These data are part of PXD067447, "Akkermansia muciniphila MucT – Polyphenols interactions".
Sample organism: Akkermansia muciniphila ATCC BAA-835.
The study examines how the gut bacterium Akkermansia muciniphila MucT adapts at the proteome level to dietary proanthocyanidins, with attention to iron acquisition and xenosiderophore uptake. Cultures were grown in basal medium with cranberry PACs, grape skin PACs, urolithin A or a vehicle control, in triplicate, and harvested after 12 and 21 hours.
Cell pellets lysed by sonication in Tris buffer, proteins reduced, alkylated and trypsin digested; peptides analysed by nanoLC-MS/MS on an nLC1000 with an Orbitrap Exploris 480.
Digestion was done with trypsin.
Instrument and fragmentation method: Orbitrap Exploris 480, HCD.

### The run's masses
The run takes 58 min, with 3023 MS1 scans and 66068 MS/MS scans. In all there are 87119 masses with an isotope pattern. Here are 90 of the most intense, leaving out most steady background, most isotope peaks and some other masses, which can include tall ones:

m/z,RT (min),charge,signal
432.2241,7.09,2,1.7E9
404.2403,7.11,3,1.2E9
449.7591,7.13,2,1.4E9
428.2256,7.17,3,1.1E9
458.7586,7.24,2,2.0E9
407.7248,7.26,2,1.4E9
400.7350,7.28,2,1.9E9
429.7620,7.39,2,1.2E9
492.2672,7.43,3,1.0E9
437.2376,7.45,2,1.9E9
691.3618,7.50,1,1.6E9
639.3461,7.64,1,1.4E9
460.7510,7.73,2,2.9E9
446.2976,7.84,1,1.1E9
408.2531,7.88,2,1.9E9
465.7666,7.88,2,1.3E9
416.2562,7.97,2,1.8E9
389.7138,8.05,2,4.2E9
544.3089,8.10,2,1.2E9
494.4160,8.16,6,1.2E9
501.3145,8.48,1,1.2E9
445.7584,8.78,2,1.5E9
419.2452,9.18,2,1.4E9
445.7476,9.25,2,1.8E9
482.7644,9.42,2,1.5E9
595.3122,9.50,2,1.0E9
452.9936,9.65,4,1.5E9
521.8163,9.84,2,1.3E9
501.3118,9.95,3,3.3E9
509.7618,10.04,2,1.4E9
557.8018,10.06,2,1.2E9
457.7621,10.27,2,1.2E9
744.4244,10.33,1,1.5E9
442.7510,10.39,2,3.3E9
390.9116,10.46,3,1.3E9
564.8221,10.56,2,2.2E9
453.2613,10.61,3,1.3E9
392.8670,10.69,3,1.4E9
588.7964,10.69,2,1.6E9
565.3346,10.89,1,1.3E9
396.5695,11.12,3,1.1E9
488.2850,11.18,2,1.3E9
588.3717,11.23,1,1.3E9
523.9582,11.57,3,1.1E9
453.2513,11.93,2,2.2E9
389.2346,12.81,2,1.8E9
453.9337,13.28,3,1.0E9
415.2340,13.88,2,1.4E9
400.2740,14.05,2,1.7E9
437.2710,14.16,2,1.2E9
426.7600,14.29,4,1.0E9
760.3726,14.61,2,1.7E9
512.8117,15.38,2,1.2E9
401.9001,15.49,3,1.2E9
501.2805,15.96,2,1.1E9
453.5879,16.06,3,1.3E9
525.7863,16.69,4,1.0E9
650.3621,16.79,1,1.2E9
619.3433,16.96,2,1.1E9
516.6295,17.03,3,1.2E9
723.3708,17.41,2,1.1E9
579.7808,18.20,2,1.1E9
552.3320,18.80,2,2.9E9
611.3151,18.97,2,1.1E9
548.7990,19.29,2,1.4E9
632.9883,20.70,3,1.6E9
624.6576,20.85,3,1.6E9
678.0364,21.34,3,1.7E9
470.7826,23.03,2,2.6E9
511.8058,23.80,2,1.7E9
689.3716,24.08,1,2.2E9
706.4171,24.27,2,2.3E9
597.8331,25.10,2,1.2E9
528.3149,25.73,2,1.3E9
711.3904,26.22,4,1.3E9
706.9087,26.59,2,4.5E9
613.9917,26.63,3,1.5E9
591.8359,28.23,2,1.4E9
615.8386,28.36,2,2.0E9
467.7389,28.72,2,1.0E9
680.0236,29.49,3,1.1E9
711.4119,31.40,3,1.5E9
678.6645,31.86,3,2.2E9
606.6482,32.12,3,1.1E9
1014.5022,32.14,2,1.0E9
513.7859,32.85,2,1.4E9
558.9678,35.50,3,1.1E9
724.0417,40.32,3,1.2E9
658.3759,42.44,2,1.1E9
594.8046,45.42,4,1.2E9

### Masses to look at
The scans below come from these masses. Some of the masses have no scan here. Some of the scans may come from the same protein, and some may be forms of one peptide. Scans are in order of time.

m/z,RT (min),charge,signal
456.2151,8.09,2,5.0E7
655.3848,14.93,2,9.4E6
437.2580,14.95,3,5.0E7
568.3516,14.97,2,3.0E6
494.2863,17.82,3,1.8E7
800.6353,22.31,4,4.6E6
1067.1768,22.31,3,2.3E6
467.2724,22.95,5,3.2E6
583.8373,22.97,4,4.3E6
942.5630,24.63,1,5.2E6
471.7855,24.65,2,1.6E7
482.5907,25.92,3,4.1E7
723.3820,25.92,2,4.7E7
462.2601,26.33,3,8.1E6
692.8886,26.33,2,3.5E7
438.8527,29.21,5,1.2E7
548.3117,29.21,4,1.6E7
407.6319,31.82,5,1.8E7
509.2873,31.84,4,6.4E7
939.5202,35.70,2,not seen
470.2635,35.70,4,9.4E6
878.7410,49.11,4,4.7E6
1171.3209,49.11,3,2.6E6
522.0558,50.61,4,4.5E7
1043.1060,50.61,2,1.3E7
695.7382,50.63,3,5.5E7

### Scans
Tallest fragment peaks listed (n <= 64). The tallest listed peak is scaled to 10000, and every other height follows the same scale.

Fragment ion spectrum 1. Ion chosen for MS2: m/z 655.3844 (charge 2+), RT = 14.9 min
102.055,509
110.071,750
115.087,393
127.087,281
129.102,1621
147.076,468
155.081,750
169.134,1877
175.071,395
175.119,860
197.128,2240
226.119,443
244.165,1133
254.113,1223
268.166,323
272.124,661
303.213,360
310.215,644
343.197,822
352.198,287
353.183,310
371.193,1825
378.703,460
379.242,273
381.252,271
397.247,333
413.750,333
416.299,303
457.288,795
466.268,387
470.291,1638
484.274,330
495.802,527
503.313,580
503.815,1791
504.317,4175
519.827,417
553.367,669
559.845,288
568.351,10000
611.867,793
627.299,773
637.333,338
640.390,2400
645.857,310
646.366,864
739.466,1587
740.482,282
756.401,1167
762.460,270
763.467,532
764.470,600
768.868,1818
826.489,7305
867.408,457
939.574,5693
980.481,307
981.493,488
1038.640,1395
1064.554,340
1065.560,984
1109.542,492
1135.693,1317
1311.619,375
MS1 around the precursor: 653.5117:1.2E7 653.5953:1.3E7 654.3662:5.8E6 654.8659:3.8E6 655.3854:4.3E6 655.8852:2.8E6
Rank 1: SSPVISVSHLKR
Confidence in the match: 99%
Other candidates: n/a
From: ABC transporter related (Amuc_0335, B2UMW8)
Assignments:
568.351 → y10++
826.489 → y7
939.574 → y8
640.390 → y5
197.128 → int PV
169.134 → int PV-CO
371.193 → b4
470.291 → y8++
739.466 → y6
1038.640 → y9
1135.693 → y10
254.113 → b3-H2O
175.119 → y1
343.197 → a4
611.867 → y11++
110.071 → H immonium
272.124 → b3
310.215 → int PVI
147.076 → a2
519.827 → y9++
175.071 → b2
466.268 → b5-H2O
303.213 → y2
413.750 → y7++
397.247 → int SPVI
484.274 → b5
353.183 → b4-H2O
416.299 → y3

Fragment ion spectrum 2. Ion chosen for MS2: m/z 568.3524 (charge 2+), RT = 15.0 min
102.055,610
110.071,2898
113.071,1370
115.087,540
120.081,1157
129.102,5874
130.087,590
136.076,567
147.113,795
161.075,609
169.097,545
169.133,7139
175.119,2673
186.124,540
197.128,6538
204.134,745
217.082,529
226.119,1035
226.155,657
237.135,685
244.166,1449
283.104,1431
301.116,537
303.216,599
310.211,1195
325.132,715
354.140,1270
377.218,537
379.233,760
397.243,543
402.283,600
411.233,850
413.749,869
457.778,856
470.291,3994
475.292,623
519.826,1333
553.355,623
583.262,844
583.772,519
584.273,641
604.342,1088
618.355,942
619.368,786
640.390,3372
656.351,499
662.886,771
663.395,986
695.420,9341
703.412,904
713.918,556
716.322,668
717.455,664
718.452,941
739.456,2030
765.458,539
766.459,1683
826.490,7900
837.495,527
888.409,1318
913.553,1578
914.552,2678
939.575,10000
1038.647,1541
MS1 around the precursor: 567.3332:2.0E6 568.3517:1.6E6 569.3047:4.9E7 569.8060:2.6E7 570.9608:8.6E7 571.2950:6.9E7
Compared with scan 1, the neutral mass is about 174.06 Da lighter. Shared peaks include scan 1's y5, y6, y7, y7++, y8, y8++, y9 and y9++. Moved by the same mass: scan 1's b4 to 197.128 (b2 here), b5 to 310.211 (b3 here).
Rank 1: PVISVSHLKR
Confidence in the match: 99%
Other candidates: n/a
From: ABC transporter related (Amuc_0335, B2UMW8)
Assignments:
939.575 → y8
826.490 → y7
169.133 → a2
197.128 → b2
470.291 → y8++
640.390 → y5
110.071 → H immonium
175.119 → y1
739.456 → y6
1038.647 → y9
519.826 → y9++
310.211 → b3
413.749 → y7++
379.233 → b4-H2O
553.355 → y4
303.216 → y2
397.243 → b4

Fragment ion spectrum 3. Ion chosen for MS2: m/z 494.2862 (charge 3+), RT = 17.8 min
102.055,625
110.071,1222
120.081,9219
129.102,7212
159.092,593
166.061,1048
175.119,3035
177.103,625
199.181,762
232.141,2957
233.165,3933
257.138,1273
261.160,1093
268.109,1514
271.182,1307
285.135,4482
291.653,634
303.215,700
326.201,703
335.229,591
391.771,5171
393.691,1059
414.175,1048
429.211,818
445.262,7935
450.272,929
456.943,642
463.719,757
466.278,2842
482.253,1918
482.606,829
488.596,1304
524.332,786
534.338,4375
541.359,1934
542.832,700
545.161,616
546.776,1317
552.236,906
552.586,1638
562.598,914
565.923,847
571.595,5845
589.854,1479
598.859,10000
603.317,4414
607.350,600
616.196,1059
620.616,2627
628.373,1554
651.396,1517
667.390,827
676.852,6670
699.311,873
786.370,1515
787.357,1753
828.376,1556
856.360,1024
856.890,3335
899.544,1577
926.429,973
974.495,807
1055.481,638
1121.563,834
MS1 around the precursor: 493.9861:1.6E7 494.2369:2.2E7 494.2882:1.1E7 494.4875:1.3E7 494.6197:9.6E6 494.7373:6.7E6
Rank 1: FHEGIDIKPLRR
Confidence in the match: 99%
Other candidates: n/a
From: Peptidase M23 (Amuc_0465, B2UNJ1)
Assignments:
598.859 → y10++
120.081 → F immonium
445.262 → y11+++
391.771 → y6++
285.135 → b2
534.338 → y9++
175.119 → y1
541.359 → y4
589.854 → y10-H2O++
271.182 → y4++
257.138 → a2
110.071 → H immonium
414.175 → b3
699.311 → b6
667.390 → y11++
524.332 → y4-NH3
102.055 → E immonium
335.229 → y5++

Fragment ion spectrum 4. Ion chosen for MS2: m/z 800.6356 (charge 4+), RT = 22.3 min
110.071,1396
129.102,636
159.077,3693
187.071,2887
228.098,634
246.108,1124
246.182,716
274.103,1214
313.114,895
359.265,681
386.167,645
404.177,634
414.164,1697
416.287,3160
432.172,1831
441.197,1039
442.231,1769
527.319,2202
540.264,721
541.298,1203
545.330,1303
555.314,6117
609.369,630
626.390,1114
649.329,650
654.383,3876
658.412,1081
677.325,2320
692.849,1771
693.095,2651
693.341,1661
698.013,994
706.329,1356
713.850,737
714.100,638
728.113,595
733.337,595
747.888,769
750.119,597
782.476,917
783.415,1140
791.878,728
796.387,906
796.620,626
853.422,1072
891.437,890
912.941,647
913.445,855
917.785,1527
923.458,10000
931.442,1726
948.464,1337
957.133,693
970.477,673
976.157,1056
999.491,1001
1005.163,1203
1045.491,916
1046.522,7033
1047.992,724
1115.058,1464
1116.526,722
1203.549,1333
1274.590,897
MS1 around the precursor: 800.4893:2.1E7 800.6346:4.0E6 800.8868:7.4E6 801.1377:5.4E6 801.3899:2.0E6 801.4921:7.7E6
Rank 1: DASGTPLDDVHPVAGGTVVHASANPTHSNYGR
Confidence in the match: 99%
Other candidates: n/a
From: Peptidase M23 (Amuc_0465, B2UNJ1)
Assignments:
923.458 → y27+++
1046.522 → y21++
159.077 → a2
187.071 → b2
677.325 → int PLDDVH
432.172 → b5
931.442 → y8
414.164 → b5-H2O
1115.058 → y22++
110.071 → H immonium
706.329 → y13++
948.464 → y19++
1203.549 → y11
274.103 → b3
1005.163 → y30+++
246.108 → a3
853.422 → y25+++
976.157 → y29+++
441.197 → int PLDD
698.013 → y21+++
1045.491 → y9
796.387 → precursor-NH3++++
1274.590 → y12
313.114 → b4-H2O
913.445 → y8-H2O
1116.526 → y10
540.264 → int PLDDV
957.133 → y28+++
912.941 → y18++
404.177 → a5
733.337 → y6

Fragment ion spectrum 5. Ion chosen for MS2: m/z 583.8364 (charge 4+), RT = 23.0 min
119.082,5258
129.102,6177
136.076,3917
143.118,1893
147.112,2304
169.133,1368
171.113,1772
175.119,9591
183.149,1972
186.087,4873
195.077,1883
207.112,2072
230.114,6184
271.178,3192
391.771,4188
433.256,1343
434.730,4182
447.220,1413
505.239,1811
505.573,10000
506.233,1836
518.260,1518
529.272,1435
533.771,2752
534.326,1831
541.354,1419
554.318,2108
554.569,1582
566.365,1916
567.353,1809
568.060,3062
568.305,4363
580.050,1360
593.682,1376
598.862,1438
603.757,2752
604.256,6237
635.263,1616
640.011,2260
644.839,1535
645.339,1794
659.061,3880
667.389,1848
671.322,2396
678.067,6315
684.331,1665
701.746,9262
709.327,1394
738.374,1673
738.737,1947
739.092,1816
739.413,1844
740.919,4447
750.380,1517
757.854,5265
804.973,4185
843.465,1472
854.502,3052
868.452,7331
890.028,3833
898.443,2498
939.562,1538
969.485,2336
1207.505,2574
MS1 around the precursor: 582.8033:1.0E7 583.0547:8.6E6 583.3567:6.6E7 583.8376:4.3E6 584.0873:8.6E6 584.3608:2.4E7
Against scan 3, this peptide measures about 851.48 Da heavier. Recurring here: that scan's y1, y4, y4++, y6++, y10++ and y11++.
Rank 1: TQAGPVAVKFHEGIDIKPLRR
Confidence in the match: 99%
Other candidates: n/a
From: Peptidase M23 (Amuc_0465, B2UNJ1)
Assignments:
175.119 → y1
701.746 → y19+++
678.067 → y18+++
230.114 → b2
740.919 → y12++
391.771 → y6++
804.973 → y13++
659.061 → y17+++
890.028 → y15++
271.178 → y4++
854.502 → y14++
667.389 → y11++
939.562 → y16++
598.862 → y10++
541.354 → y4
593.682 → y15+++

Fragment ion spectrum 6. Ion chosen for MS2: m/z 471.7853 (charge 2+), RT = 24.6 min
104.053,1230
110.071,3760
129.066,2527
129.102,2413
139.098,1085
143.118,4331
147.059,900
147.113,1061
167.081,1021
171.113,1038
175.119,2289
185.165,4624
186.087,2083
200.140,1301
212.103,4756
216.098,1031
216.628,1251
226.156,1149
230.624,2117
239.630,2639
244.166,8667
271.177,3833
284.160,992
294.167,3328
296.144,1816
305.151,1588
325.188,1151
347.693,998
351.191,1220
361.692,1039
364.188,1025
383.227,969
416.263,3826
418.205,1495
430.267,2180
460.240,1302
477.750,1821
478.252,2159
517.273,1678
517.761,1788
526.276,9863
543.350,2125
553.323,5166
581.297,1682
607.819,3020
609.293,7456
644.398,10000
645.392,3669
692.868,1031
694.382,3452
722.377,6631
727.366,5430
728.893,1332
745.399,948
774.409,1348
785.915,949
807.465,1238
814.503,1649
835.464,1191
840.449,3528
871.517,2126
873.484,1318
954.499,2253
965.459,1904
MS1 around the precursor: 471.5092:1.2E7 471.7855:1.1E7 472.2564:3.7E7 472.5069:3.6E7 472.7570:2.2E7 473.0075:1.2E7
Rank 1: AGGITLSVPK
Confidence in the match: 99%
Other candidates: n/a
From: Methyltransferase (Amuc_0475, B2UNU3)
Assignments:
644.398 → y6
244.166 → y2
129.066 → b2
129.102 → y1-H2O
430.267 → y4
871.517 → y9
543.350 → y5
186.087 → b3
814.503 → y8
226.156 → y2-H2O
147.113 → y1
Further peaks fit a co-eluting peptide: VITNAGLHGFVEKVNER, charge 4, m/z 471.51; its peaks: y1 175.119, y3 418.205, y4 517.273, y6 774.409, y7 873.484

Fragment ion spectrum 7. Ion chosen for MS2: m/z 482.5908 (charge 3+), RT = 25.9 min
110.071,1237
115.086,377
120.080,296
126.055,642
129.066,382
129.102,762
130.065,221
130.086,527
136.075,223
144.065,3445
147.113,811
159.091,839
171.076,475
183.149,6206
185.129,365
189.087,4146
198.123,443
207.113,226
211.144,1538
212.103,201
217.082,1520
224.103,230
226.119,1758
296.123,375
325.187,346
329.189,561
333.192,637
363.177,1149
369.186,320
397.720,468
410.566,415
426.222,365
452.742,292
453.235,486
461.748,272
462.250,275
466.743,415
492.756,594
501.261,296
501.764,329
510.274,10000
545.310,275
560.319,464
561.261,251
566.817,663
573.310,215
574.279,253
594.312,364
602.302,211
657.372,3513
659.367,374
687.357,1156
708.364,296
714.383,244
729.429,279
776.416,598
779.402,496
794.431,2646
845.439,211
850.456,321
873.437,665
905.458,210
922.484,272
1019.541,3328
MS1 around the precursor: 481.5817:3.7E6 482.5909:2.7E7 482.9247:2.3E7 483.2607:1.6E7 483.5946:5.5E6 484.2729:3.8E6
Rank 1: DTPIPQHPNLWK
Confidence in the match: 99%
Other candidates: n/a
From: Transketolase central region (Amuc_0886, B2UQI4)
Assignments:
510.274 → y8++
183.149 → int PI-CO
189.087 → a2
657.372 → y5
1019.541 → y8
794.431 → y6
226.119 → int PQ
211.144 → int PI
217.082 → b2
110.071 → H immonium
687.357 → int PQHPNL
363.177 → int PQH
159.091 → W immonium
147.113 → y1
129.102 → y1-H2O
566.817 → y9++
333.192 → y2
329.189 → y5++
130.086 → y1-NH3
453.235 → y7-NH3++
397.720 → y6++
560.319 → y4
198.123 → int PQ-CO
410.566 → y10+++
296.123 → b3-H2O
325.187 → int PNL
501.764 → y8-NH3++
462.250 → y7++ isotope
922.484 → y7
461.748 → y7++
573.310 → int PIPQH
905.458 → y7-NH3
212.103 → int PN

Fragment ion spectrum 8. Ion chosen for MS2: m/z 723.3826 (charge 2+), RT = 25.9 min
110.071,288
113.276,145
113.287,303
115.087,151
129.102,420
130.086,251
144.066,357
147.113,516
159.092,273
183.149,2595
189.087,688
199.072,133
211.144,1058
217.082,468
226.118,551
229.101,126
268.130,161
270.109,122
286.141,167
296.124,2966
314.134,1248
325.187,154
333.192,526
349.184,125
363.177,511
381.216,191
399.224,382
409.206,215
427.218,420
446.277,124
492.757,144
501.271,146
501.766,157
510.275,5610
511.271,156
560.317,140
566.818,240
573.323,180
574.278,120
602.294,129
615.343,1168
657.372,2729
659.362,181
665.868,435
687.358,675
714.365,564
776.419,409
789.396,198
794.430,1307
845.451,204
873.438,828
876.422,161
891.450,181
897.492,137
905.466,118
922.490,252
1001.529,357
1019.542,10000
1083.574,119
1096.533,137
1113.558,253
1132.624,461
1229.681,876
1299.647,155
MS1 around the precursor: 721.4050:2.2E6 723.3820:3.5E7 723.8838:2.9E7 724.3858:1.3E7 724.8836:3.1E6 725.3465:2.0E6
The same neutral mass as scan 7, at another charge and at about the same time. Shared peaks include that scan's y2, y4, y5, y6, y7, y8, y8++ and y9++.
Rank 1: DTPIPQHPNLWK
Confidence in the match: 99%
Other candidates: n/a
From: Transketolase central region (Amuc_0886, B2UQI4)
Assignments:
1019.542 → y8
510.275 → y8++
296.124 → b3-H2O
657.372 → y5
183.149 → int PI-CO
794.430 → y6
314.134 → b3
615.343 → y10++
211.144 → int PI
1229.681 → y10
189.087 → a2
687.358 → int PQHPNL
226.118 → int PQ
333.192 → y2
147.113 → y1
363.177 → int PQH
217.082 → b2
1132.624 → y9
665.868 → y11++
427.218 → b4
129.102 → y1-H2O
399.224 → a4
110.071 → H immonium
159.092 → W immonium
922.490 → y7
130.086 → y1-NH3
566.818 → y9++
409.206 → b4-H2O
789.396 → b7
286.141 → a3
501.766 → y8-NH3++
1299.647 → b11
325.187 → int PNL
560.317 → y4
1096.533 → b10-NH3
199.072 → b2-H2O
446.277 → y3
905.466 → y7-NH3

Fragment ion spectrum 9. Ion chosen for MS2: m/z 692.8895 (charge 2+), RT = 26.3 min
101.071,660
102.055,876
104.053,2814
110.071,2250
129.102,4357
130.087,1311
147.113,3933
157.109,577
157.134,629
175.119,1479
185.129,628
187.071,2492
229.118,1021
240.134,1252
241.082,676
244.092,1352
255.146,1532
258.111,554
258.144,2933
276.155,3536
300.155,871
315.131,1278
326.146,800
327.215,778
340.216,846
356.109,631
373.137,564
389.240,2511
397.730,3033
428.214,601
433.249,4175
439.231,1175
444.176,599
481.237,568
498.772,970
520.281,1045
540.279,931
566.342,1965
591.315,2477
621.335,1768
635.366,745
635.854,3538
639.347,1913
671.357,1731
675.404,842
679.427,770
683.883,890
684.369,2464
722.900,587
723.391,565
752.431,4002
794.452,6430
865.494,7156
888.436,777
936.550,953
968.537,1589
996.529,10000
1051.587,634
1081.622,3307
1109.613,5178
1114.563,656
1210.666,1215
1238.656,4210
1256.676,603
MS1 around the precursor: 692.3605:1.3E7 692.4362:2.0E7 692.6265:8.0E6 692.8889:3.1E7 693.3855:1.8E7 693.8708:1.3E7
Rank 1: RVAPAALDAMIEK
Confidence in the match: 99%
Other candidates: n/a
From: ABC transporter related (Amuc_0335, B2UMW8)
Assignments:
996.529 → b10
865.494 → b9
794.452 → b8
1109.613 → b11
129.102 → y1-H2O
1238.656 → b12
433.249 → b9++
147.113 → y1
276.155 → y2
1081.622 → a11
397.730 → b8++
258.144 → y2-H2O
104.053 → M immonium
389.240 → y3
187.071 → int DA
591.315 → y5
684.369 → precursor-NH3++
566.342 → b6
968.537 → a10
130.087 → y1-NH3
240.134 → int APA
1210.666 → a12
520.281 → y4
229.118 → int LD
498.772 → b10++
683.883 → precursor-H2O++
102.055 → E immonium
300.155 → int ALD
340.216 → b7++
327.215 → b3
679.427 → b7
157.134 → int AL-CO
185.129 → int AL
Further peaks fit a co-eluting peptide: TSHITVILADQEG, charge 2, m/z 692.36; its peaks: b3 326.146, b4 439.231, b5 540.279, b6 639.347, b7 752.431, b9 936.550

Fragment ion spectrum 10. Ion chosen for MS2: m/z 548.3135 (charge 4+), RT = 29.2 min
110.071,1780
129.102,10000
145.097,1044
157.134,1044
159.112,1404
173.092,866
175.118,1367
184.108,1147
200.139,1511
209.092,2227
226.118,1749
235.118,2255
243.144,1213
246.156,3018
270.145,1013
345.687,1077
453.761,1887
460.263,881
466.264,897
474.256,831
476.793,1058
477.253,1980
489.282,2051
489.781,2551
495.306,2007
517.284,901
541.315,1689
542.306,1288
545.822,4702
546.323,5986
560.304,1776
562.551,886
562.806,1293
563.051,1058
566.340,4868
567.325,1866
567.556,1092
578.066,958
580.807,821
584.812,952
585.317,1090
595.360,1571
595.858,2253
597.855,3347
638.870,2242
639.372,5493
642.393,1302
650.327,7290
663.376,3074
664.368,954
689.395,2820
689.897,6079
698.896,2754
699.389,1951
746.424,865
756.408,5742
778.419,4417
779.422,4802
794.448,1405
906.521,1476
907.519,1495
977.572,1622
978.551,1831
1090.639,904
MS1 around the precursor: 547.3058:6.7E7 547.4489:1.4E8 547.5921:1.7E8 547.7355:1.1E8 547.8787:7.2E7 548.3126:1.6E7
Rank 1: RVAPAALDAMIEKVGLSHRR
Confidence in the match: 99%
Other candidates: n/a
From: ABC transporter related (Amuc_0335, B2UMW8)
Assignments:
689.897 → y12-H2O++
756.408 → y13++
566.340 → b6
597.855 → y10++
663.376 → y11++
698.896 → y12++
489.282 → b14+++
495.306 → b5
110.071 → H immonium
541.315 → y9++
794.448 → b8
175.118 → y1
542.306 → y14+++
476.793 → y8++
466.264 → y12+++

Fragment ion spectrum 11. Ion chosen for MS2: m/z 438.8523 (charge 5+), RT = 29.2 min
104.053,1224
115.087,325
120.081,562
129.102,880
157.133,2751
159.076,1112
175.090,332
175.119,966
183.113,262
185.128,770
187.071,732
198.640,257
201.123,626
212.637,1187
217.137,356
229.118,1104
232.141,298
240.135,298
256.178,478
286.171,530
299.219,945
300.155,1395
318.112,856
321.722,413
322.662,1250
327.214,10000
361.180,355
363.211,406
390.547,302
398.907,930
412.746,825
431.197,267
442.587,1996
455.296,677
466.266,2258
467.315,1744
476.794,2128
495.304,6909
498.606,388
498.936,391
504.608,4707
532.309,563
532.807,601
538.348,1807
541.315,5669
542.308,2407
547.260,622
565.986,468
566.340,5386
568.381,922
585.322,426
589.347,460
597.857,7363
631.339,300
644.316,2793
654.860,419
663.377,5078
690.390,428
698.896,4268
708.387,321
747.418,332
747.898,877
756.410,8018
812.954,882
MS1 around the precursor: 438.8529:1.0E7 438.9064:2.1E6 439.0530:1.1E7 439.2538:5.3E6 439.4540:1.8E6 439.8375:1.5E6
The same neutral mass as scan 10, at another charge and at about the same time. Recurring here: scan 10's y8++, y9++, y10++, y11++, y12++, y12+++, y13++ and y14+++.
Rank 1: RVAPAALDAMIEKVGLSHRR
Confidence in the match: 99%
Other candidates: n/a
From: ABC transporter related (Amuc_0335, B2UMW8)
Assignments:
327.214 → b3
756.410 → y13++
597.857 → y10++
495.304 → b5
541.315 → y9++
566.340 → b6
663.377 → y11++
504.608 → y13+++
698.896 → y12++
157.133 → int AL-CO
542.308 → y14+++
466.266 → y12+++
476.794 → y8++
442.587 → y11+++
538.348 → a6
300.155 → int ALD
104.053 → M immonium
212.637 → b4++
159.076 → int DA-CO
229.118 → int LD
175.119 → y1
299.219 → a3
398.907 → y10+++
812.954 → y14++
747.898 → y13-NH3++
318.112 → int DAM
412.746 → y7++
185.128 → int AL
187.071 → int DA
201.123 → int LS
532.807 → y9-NH3++
532.309 → y9-H2O++
120.081 → b2-NH3++
256.178 → b2
565.986 → y15+++
589.347 → y10-NH3++
654.860 → y11-NH3++
363.211 → y6++
708.387 → y6-NH3
240.135 → int APA
431.197 → int LDAM
183.113 → int LS-H2O
Further peaks fit a co-eluting peptide: KIVNLCPWEGR, charge 3, m/z 438.90; its peaks: y2 232.141, y3 361.180, b4 455.296, y4 547.260, b5 568.381, y5 644.316

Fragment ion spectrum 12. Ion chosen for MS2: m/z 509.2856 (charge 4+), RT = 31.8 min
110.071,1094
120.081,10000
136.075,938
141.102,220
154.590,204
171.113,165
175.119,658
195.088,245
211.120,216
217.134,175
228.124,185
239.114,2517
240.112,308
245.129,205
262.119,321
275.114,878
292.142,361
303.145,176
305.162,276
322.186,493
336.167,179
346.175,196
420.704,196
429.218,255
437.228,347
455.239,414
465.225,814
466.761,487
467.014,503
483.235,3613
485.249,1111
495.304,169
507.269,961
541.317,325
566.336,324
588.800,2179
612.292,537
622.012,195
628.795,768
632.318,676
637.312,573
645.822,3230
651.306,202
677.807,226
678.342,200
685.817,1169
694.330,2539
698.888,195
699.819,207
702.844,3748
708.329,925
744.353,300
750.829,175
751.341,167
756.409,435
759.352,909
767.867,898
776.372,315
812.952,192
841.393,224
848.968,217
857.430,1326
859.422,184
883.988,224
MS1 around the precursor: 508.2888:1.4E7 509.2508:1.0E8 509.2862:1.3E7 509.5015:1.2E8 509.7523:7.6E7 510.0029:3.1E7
Relative to scan 10, the neutral mass is about 156.11 Da lighter. The peaks in common include that scan's y1, y9++ and y13++.
Rank 1: VAPAALDAMIEKVGLSHRR
Confidence in the match: 90%
Other candidates: n/a
From: ABC transporter related (Amuc_0335, B2UMW8)
Assignments:
110.071 → H immonium
175.119 → y1
467.014 → y17++++ isotope
466.761 → y17++++
756.409 → y13++
541.317 → y9++
883.988 → y16++
622.012 → y17+++
812.952 → y14++
171.113 → b2
Further peaks fit a co-eluting peptide: HTPFFNNYRPQFYFR, charge 4, m/z 509.25; its peaks: b2 239.114, y2 322.186, b3 336.167, b4 483.235, y3 485.249, y4 632.318, y6 857.430

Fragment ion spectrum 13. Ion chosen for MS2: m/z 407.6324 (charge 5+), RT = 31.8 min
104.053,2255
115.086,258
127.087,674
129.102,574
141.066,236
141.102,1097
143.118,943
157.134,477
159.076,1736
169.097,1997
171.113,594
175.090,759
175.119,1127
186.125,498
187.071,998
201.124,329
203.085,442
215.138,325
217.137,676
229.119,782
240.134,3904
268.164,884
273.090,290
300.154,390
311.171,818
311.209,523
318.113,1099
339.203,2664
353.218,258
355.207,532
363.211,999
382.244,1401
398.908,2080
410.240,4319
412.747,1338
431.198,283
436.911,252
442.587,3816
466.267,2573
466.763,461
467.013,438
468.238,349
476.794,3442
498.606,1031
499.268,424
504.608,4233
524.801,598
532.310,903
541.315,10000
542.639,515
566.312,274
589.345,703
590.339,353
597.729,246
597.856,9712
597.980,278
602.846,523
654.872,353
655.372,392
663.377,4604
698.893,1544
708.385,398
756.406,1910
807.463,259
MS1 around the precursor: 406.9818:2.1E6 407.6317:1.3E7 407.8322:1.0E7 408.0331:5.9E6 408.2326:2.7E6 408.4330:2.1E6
Same neutral mass as scan 12, at another charge and at about the same time. Recurring here: that scan's b2, y1, y9++ and y13++.
Rank 1: VAPAALDAMIEKVGLSHRR
Confidence in the match: 99%
Other candidates: n/a
From: ABC transporter related (Amuc_0335, B2UMW8)
Assignments:
541.315 → y9++
597.856 → y10++
663.377 → y11++
410.240 → b5
504.608 → y13+++
240.134 → int APA
442.587 → y11+++
476.794 → y8++
339.203 → b4
466.267 → y12+++
104.053 → M immonium
398.908 → y10+++
169.097 → int AP
756.406 → y13++
159.076 → int DA-CO
698.893 → y12++
382.244 → a5
412.747 → y7++
175.119 → y1
318.113 → int DAM
141.102 → int AP-CO
363.211 → y6++
187.071 → int DA
143.118 → a2
532.310 → y9-H2O++
268.164 → b3
311.171 → int APAA
229.119 → int LD
175.090 → int AM-CO
589.345 → y10-NH3++
171.113 → b2
311.209 → a4
203.085 → int AM
708.385 → y6-NH3
300.154 → int ALD
201.124 → int LS
431.198 → int LDAM
807.463 → y7-NH3
353.218 → int PAAL

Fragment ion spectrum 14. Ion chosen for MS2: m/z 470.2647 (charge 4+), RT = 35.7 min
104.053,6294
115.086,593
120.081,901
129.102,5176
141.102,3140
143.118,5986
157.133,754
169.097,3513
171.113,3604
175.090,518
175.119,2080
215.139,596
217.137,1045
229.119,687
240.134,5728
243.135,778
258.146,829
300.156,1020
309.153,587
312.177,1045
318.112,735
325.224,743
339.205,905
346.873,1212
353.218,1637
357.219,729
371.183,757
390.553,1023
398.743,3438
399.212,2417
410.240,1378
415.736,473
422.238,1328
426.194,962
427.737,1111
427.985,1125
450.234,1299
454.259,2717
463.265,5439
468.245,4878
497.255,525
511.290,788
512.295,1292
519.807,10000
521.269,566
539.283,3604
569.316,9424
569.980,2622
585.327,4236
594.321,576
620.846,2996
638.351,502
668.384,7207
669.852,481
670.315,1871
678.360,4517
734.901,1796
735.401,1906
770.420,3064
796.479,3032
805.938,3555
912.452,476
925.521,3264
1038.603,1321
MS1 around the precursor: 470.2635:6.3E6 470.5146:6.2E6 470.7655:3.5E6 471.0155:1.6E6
Against scan 12, this peptide measures about 156.08 Da lighter. The peaks in common include scan 12's b2 and y1. Moved by the same mass, divided by the ion's charge: that scan's y9++ to 463.265 (y8++ here), y13++ to 678.360 (y12++ here), y14++ to 734.901 (y13++ here), y16++ to 805.938 (y15++ here), y17+++ to 569.980 (y16+++ here).
Rank 1: VAPAALDAMIEKVGLSHR
Confidence in the match: 99%
Other candidates: n/a
From: ABC transporter related (Amuc_0335, B2UMW8)
Assignments:
519.807 → y9++
569.316 → y5
668.384 → y6
104.053 → M immonium
143.118 → a2
240.134 → int APA
463.265 → y8++
468.245 → int PAALD
678.360 → y12++
585.327 → y10++
171.113 → b2
539.283 → int PAALDA
805.938 → y15++
169.097 → int AP
398.743 → y7++
925.521 → y8
141.102 → int AP-CO
770.420 → y14++
796.479 → y7
620.846 → y11++
454.259 → y8-H2O++
569.980 → y16+++
399.212 → y3
175.119 → y1
735.401 → y13++ isotope
734.901 → y13++
353.218 → int PAAL
410.240 → b5
1038.603 → y9
512.295 → y4
346.873 → y9+++
427.985 → y16++++ isotope
427.737 → y16++++
312.177 → y2
390.553 → y10+++
300.156 → int ALD
339.205 → b4
258.146 → int EK
511.290 → y9-NH3++
243.135 → int IE
318.112 → int DAM
229.119 → int LD
215.139 → int IE-CO
638.351 → b7
669.852 → y12-NH3++

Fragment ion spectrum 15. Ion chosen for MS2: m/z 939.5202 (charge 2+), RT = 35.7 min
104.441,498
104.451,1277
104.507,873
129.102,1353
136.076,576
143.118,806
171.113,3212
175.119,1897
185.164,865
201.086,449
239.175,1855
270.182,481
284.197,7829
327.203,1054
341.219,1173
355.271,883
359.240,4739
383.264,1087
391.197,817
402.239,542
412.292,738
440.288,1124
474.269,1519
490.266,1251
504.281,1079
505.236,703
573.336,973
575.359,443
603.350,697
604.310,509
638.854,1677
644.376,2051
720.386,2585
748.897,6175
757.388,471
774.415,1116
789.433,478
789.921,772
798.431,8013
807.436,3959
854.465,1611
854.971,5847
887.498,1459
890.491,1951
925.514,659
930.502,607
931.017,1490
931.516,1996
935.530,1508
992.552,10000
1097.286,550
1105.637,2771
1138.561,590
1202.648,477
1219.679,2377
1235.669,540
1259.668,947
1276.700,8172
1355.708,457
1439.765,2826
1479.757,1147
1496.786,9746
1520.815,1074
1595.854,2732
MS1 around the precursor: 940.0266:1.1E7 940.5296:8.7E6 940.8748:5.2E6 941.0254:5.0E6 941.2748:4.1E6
Same neutral mass as scan 14, at another charge and at about the same time. The peaks in common include scan 14's b2, y1 and y8.
Rank 1: VAPAALDAMIEKVGLSHR
Confidence in the match: 60%
Other candidates: n/a
From: ABC transporter related (Amuc_0335, B2UMW8), if the peptide is right
Assignments:
171.113 → b2
175.119 → y1
854.465 → y16++
143.118 → a2
925.514 → y8
1355.708 → y12

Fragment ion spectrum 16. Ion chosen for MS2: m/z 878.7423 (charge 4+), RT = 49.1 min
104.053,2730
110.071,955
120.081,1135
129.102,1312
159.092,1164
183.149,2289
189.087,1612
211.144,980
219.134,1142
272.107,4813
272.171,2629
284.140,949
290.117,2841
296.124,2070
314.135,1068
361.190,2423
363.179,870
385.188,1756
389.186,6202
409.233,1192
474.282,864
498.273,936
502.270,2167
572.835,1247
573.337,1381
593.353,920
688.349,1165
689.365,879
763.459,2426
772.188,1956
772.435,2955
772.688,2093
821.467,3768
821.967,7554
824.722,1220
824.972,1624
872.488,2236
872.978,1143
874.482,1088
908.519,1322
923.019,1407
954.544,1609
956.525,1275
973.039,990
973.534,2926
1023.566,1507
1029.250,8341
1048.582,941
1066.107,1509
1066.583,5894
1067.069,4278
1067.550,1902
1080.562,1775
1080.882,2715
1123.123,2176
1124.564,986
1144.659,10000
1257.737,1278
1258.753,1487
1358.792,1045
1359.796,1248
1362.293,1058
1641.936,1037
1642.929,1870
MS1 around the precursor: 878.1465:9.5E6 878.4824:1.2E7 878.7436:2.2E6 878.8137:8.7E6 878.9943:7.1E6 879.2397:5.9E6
Rank 1: DTPIPQHPNLWKAHRPTLESIAASIRHLLSI
Confidence in the match: 60%
Other candidates: n/a
From: Transketolase central region (Amuc_0886, B2UQI4), if the peptide is right
Assignments:
1029.250 → y27+++
296.124 → b3-H2O
824.972 → y29++++ isotope
189.087 → a2
908.519 → y24+++
824.722 → y29++++
159.092 → W immonium
219.134 → y2
874.482 → precursor-NH3++++
314.135 → b3
1362.293 → y24++
110.071 → H immonium
Further peaks fit a co-eluting peptide: ASMVIWTTTPWTLPANVGLALHPR, charge 3, m/z 878.14; its peaks: y2 272.171, b3 290.117, b4 389.186, y3 409.233, b5 502.270, y5 593.353, b6 688.349, y7 763.459, y11 1144.659, y12 1257.737, y13 1358.792, y15 1641.936

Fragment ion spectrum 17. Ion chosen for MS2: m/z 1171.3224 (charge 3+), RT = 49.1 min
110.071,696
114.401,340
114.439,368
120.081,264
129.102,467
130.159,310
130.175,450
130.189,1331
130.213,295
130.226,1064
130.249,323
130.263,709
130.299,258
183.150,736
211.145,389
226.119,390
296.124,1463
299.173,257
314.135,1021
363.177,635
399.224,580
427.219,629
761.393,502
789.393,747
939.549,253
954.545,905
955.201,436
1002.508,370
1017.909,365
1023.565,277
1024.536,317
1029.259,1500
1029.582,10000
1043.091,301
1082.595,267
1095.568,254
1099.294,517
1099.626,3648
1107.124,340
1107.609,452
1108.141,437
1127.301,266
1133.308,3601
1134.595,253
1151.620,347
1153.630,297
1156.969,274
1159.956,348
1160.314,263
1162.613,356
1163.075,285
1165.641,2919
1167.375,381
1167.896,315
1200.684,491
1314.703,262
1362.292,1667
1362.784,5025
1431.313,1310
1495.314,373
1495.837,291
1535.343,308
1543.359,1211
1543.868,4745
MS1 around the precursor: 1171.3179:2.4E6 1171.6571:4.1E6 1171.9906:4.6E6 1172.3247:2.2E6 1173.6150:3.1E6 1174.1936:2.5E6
Against scan 8, this peptide measures about 2066.19 Da heavier. Shared peaks include that scan's b3, b4 and b7. Shifted by that mass, divided by the ion's charge: that scan's y8++ to 1543.359 (y27++ here).
Rank 1: DTPIPQHPNLWKAHRPTLESIAASIRHLLSI
Confidence in the match: 60%
Other candidates: n/a
From: Transketolase central region (Amuc_0886, B2UQI4), if the peptide is right
Assignments:
1362.784 → y24++ isotope
1165.641 → precursor-NH3+++
1362.292 → y24++
296.124 → b3-H2O
1543.359 → y27++
314.135 → b3
789.393 → b7
110.071 → H immonium
427.219 → b4
399.224 → a4
1099.294 → y29+++
761.393 → a7
1043.091 → y19++
1095.568 → b10-H2O

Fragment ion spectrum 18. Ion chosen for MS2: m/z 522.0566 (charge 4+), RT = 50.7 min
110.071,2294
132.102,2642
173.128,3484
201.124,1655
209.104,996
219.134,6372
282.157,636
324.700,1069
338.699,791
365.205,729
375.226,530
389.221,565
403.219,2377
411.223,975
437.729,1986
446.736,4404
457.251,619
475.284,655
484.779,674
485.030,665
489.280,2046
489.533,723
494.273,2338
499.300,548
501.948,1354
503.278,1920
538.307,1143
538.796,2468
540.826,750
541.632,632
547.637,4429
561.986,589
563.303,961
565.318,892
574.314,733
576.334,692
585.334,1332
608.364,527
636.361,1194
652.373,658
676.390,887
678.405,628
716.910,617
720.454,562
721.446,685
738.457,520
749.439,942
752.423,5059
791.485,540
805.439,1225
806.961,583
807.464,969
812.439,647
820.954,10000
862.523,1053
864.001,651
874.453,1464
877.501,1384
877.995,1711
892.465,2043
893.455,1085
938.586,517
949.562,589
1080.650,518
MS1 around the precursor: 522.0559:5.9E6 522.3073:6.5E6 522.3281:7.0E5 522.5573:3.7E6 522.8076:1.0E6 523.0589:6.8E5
Rank 1: AHRPTLESIAASIRHLLSI
Confidence in the match: 99%
Other candidates: n/a
From: Transketolase central region (Amuc_0886, B2UQI4)
Assignments:
820.954 → b15++
219.134 → y2
752.423 → b14++
547.637 → b15+++
446.736 → b8++
132.102 → y1
538.796 → b10++
403.219 → b7++
494.273 → b9-H2O++
110.071 → H immonium
892.465 → b8
437.729 → b8-H2O++
503.278 → b9++
877.995 → b16++ isotope
201.124 → y2-H2O
874.453 → b8-H2O
877.501 → b16++
501.948 → b14+++
585.334 → b16+++
805.439 → b7
209.104 → b2
563.303 → b5
676.390 → b6
338.699 → b6++
540.826 → y10++
574.314 → b11++
365.205 → b3
812.439 → b15-NH3++
282.157 → b5++
720.454 → y6-H2O
738.457 → y6
1080.650 → y10
938.586 → y8

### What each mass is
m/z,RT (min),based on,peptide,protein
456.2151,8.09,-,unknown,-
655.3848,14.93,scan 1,SSPVISVSHLKR,ABC transporter related (B2UMW8)
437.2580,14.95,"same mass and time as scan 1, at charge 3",SSPVISVSHLKR,ABC transporter related (B2UMW8)
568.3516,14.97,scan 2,PVISVSHLKR,ABC transporter related (B2UMW8)
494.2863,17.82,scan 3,FHEGIDIKPLRR,Peptidase M23 (B2UNJ1)
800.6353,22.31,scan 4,DASGTPLDDVHPVAGGTVVHASANPTHSNYGR,Peptidase M23 (B2UNJ1)
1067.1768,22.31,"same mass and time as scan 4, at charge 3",DASGTPLDDVHPVAGGTVVHASANPTHSNYGR,Peptidase M23 (B2UNJ1)
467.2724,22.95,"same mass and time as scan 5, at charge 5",TQAGPVAVKFHEGIDIKPLRR,Peptidase M23 (B2UNJ1)
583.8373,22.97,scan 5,TQAGPVAVKFHEGIDIKPLRR,Peptidase M23 (B2UNJ1)
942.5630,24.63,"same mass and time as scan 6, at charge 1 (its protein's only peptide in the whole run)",AGGITLSVPK,Methyltransferase (B2UNU3) (rests on one peptide)
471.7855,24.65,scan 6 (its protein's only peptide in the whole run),AGGITLSVPK,Methyltransferase (B2UNU3) (rests on one peptide)
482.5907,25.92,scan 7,DTPIPQHPNLWK,Transketolase central region (B2UQI4)
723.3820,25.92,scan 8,DTPIPQHPNLWK,Transketolase central region (B2UQI4)
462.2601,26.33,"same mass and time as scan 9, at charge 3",RVAPAALDAMIEK,ABC transporter related (B2UMW8)
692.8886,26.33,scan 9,RVAPAALDAMIEK,ABC transporter related (B2UMW8)
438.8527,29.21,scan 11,RVAPAALDAMIEKVGLSHRR,ABC transporter related (B2UMW8)
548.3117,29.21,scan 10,RVAPAALDAMIEKVGLSHRR,ABC transporter related (B2UMW8)
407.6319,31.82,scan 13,VAPAALDAMIEKVGLSHRR,ABC transporter related (B2UMW8)
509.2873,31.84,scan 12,VAPAALDAMIEKVGLSHRR,ABC transporter related (B2UMW8)
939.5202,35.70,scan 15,VAPAALDAMIEKVGLSHR (uncertain),"ABC transporter related (B2UMW8), if the peptide is right"
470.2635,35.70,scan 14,VAPAALDAMIEKVGLSHR,ABC transporter related (B2UMW8)
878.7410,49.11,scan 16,DTPIPQHPNLWKAHRPTLESIAASIRHLLSI (uncertain),"Transketolase central region (B2UQI4), if the peptide is right"
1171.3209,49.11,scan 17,DTPIPQHPNLWKAHRPTLESIAASIRHLLSI (uncertain),"Transketolase central region (B2UQI4), if the peptide is right"
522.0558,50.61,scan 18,AHRPTLESIAASIRHLLSI,Transketolase central region (B2UQI4)
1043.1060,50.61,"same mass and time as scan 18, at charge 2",AHRPTLESIAASIRHLLSI,Transketolase central region (B2UQI4)
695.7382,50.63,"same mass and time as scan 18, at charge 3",AHRPTLESIAASIRHLLSI,Transketolase central region (B2UQI4)

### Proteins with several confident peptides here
- Scans 1, 2, 9, 10, 11, 12, 13 and 14: 6 peptides of ABC transporter related (Amuc_0335, B2UMW8). These scans cover residues 2-13 and 118-137 of its 248 residues. Scan 15 may belong here too.
- Scans 3, 4 and 5: 3 peptides of Peptidase M23 (Amuc_0465, B2UNJ1). These scans cover residues 75-127 of its 347 residues.
- Scans 7, 8 and 18: 2 peptides of Transketolase central region (Amuc_0886, B2UQI4). These scans cover residues 294-324 of its 324 residues. Scans 16 and 17 may belong here too.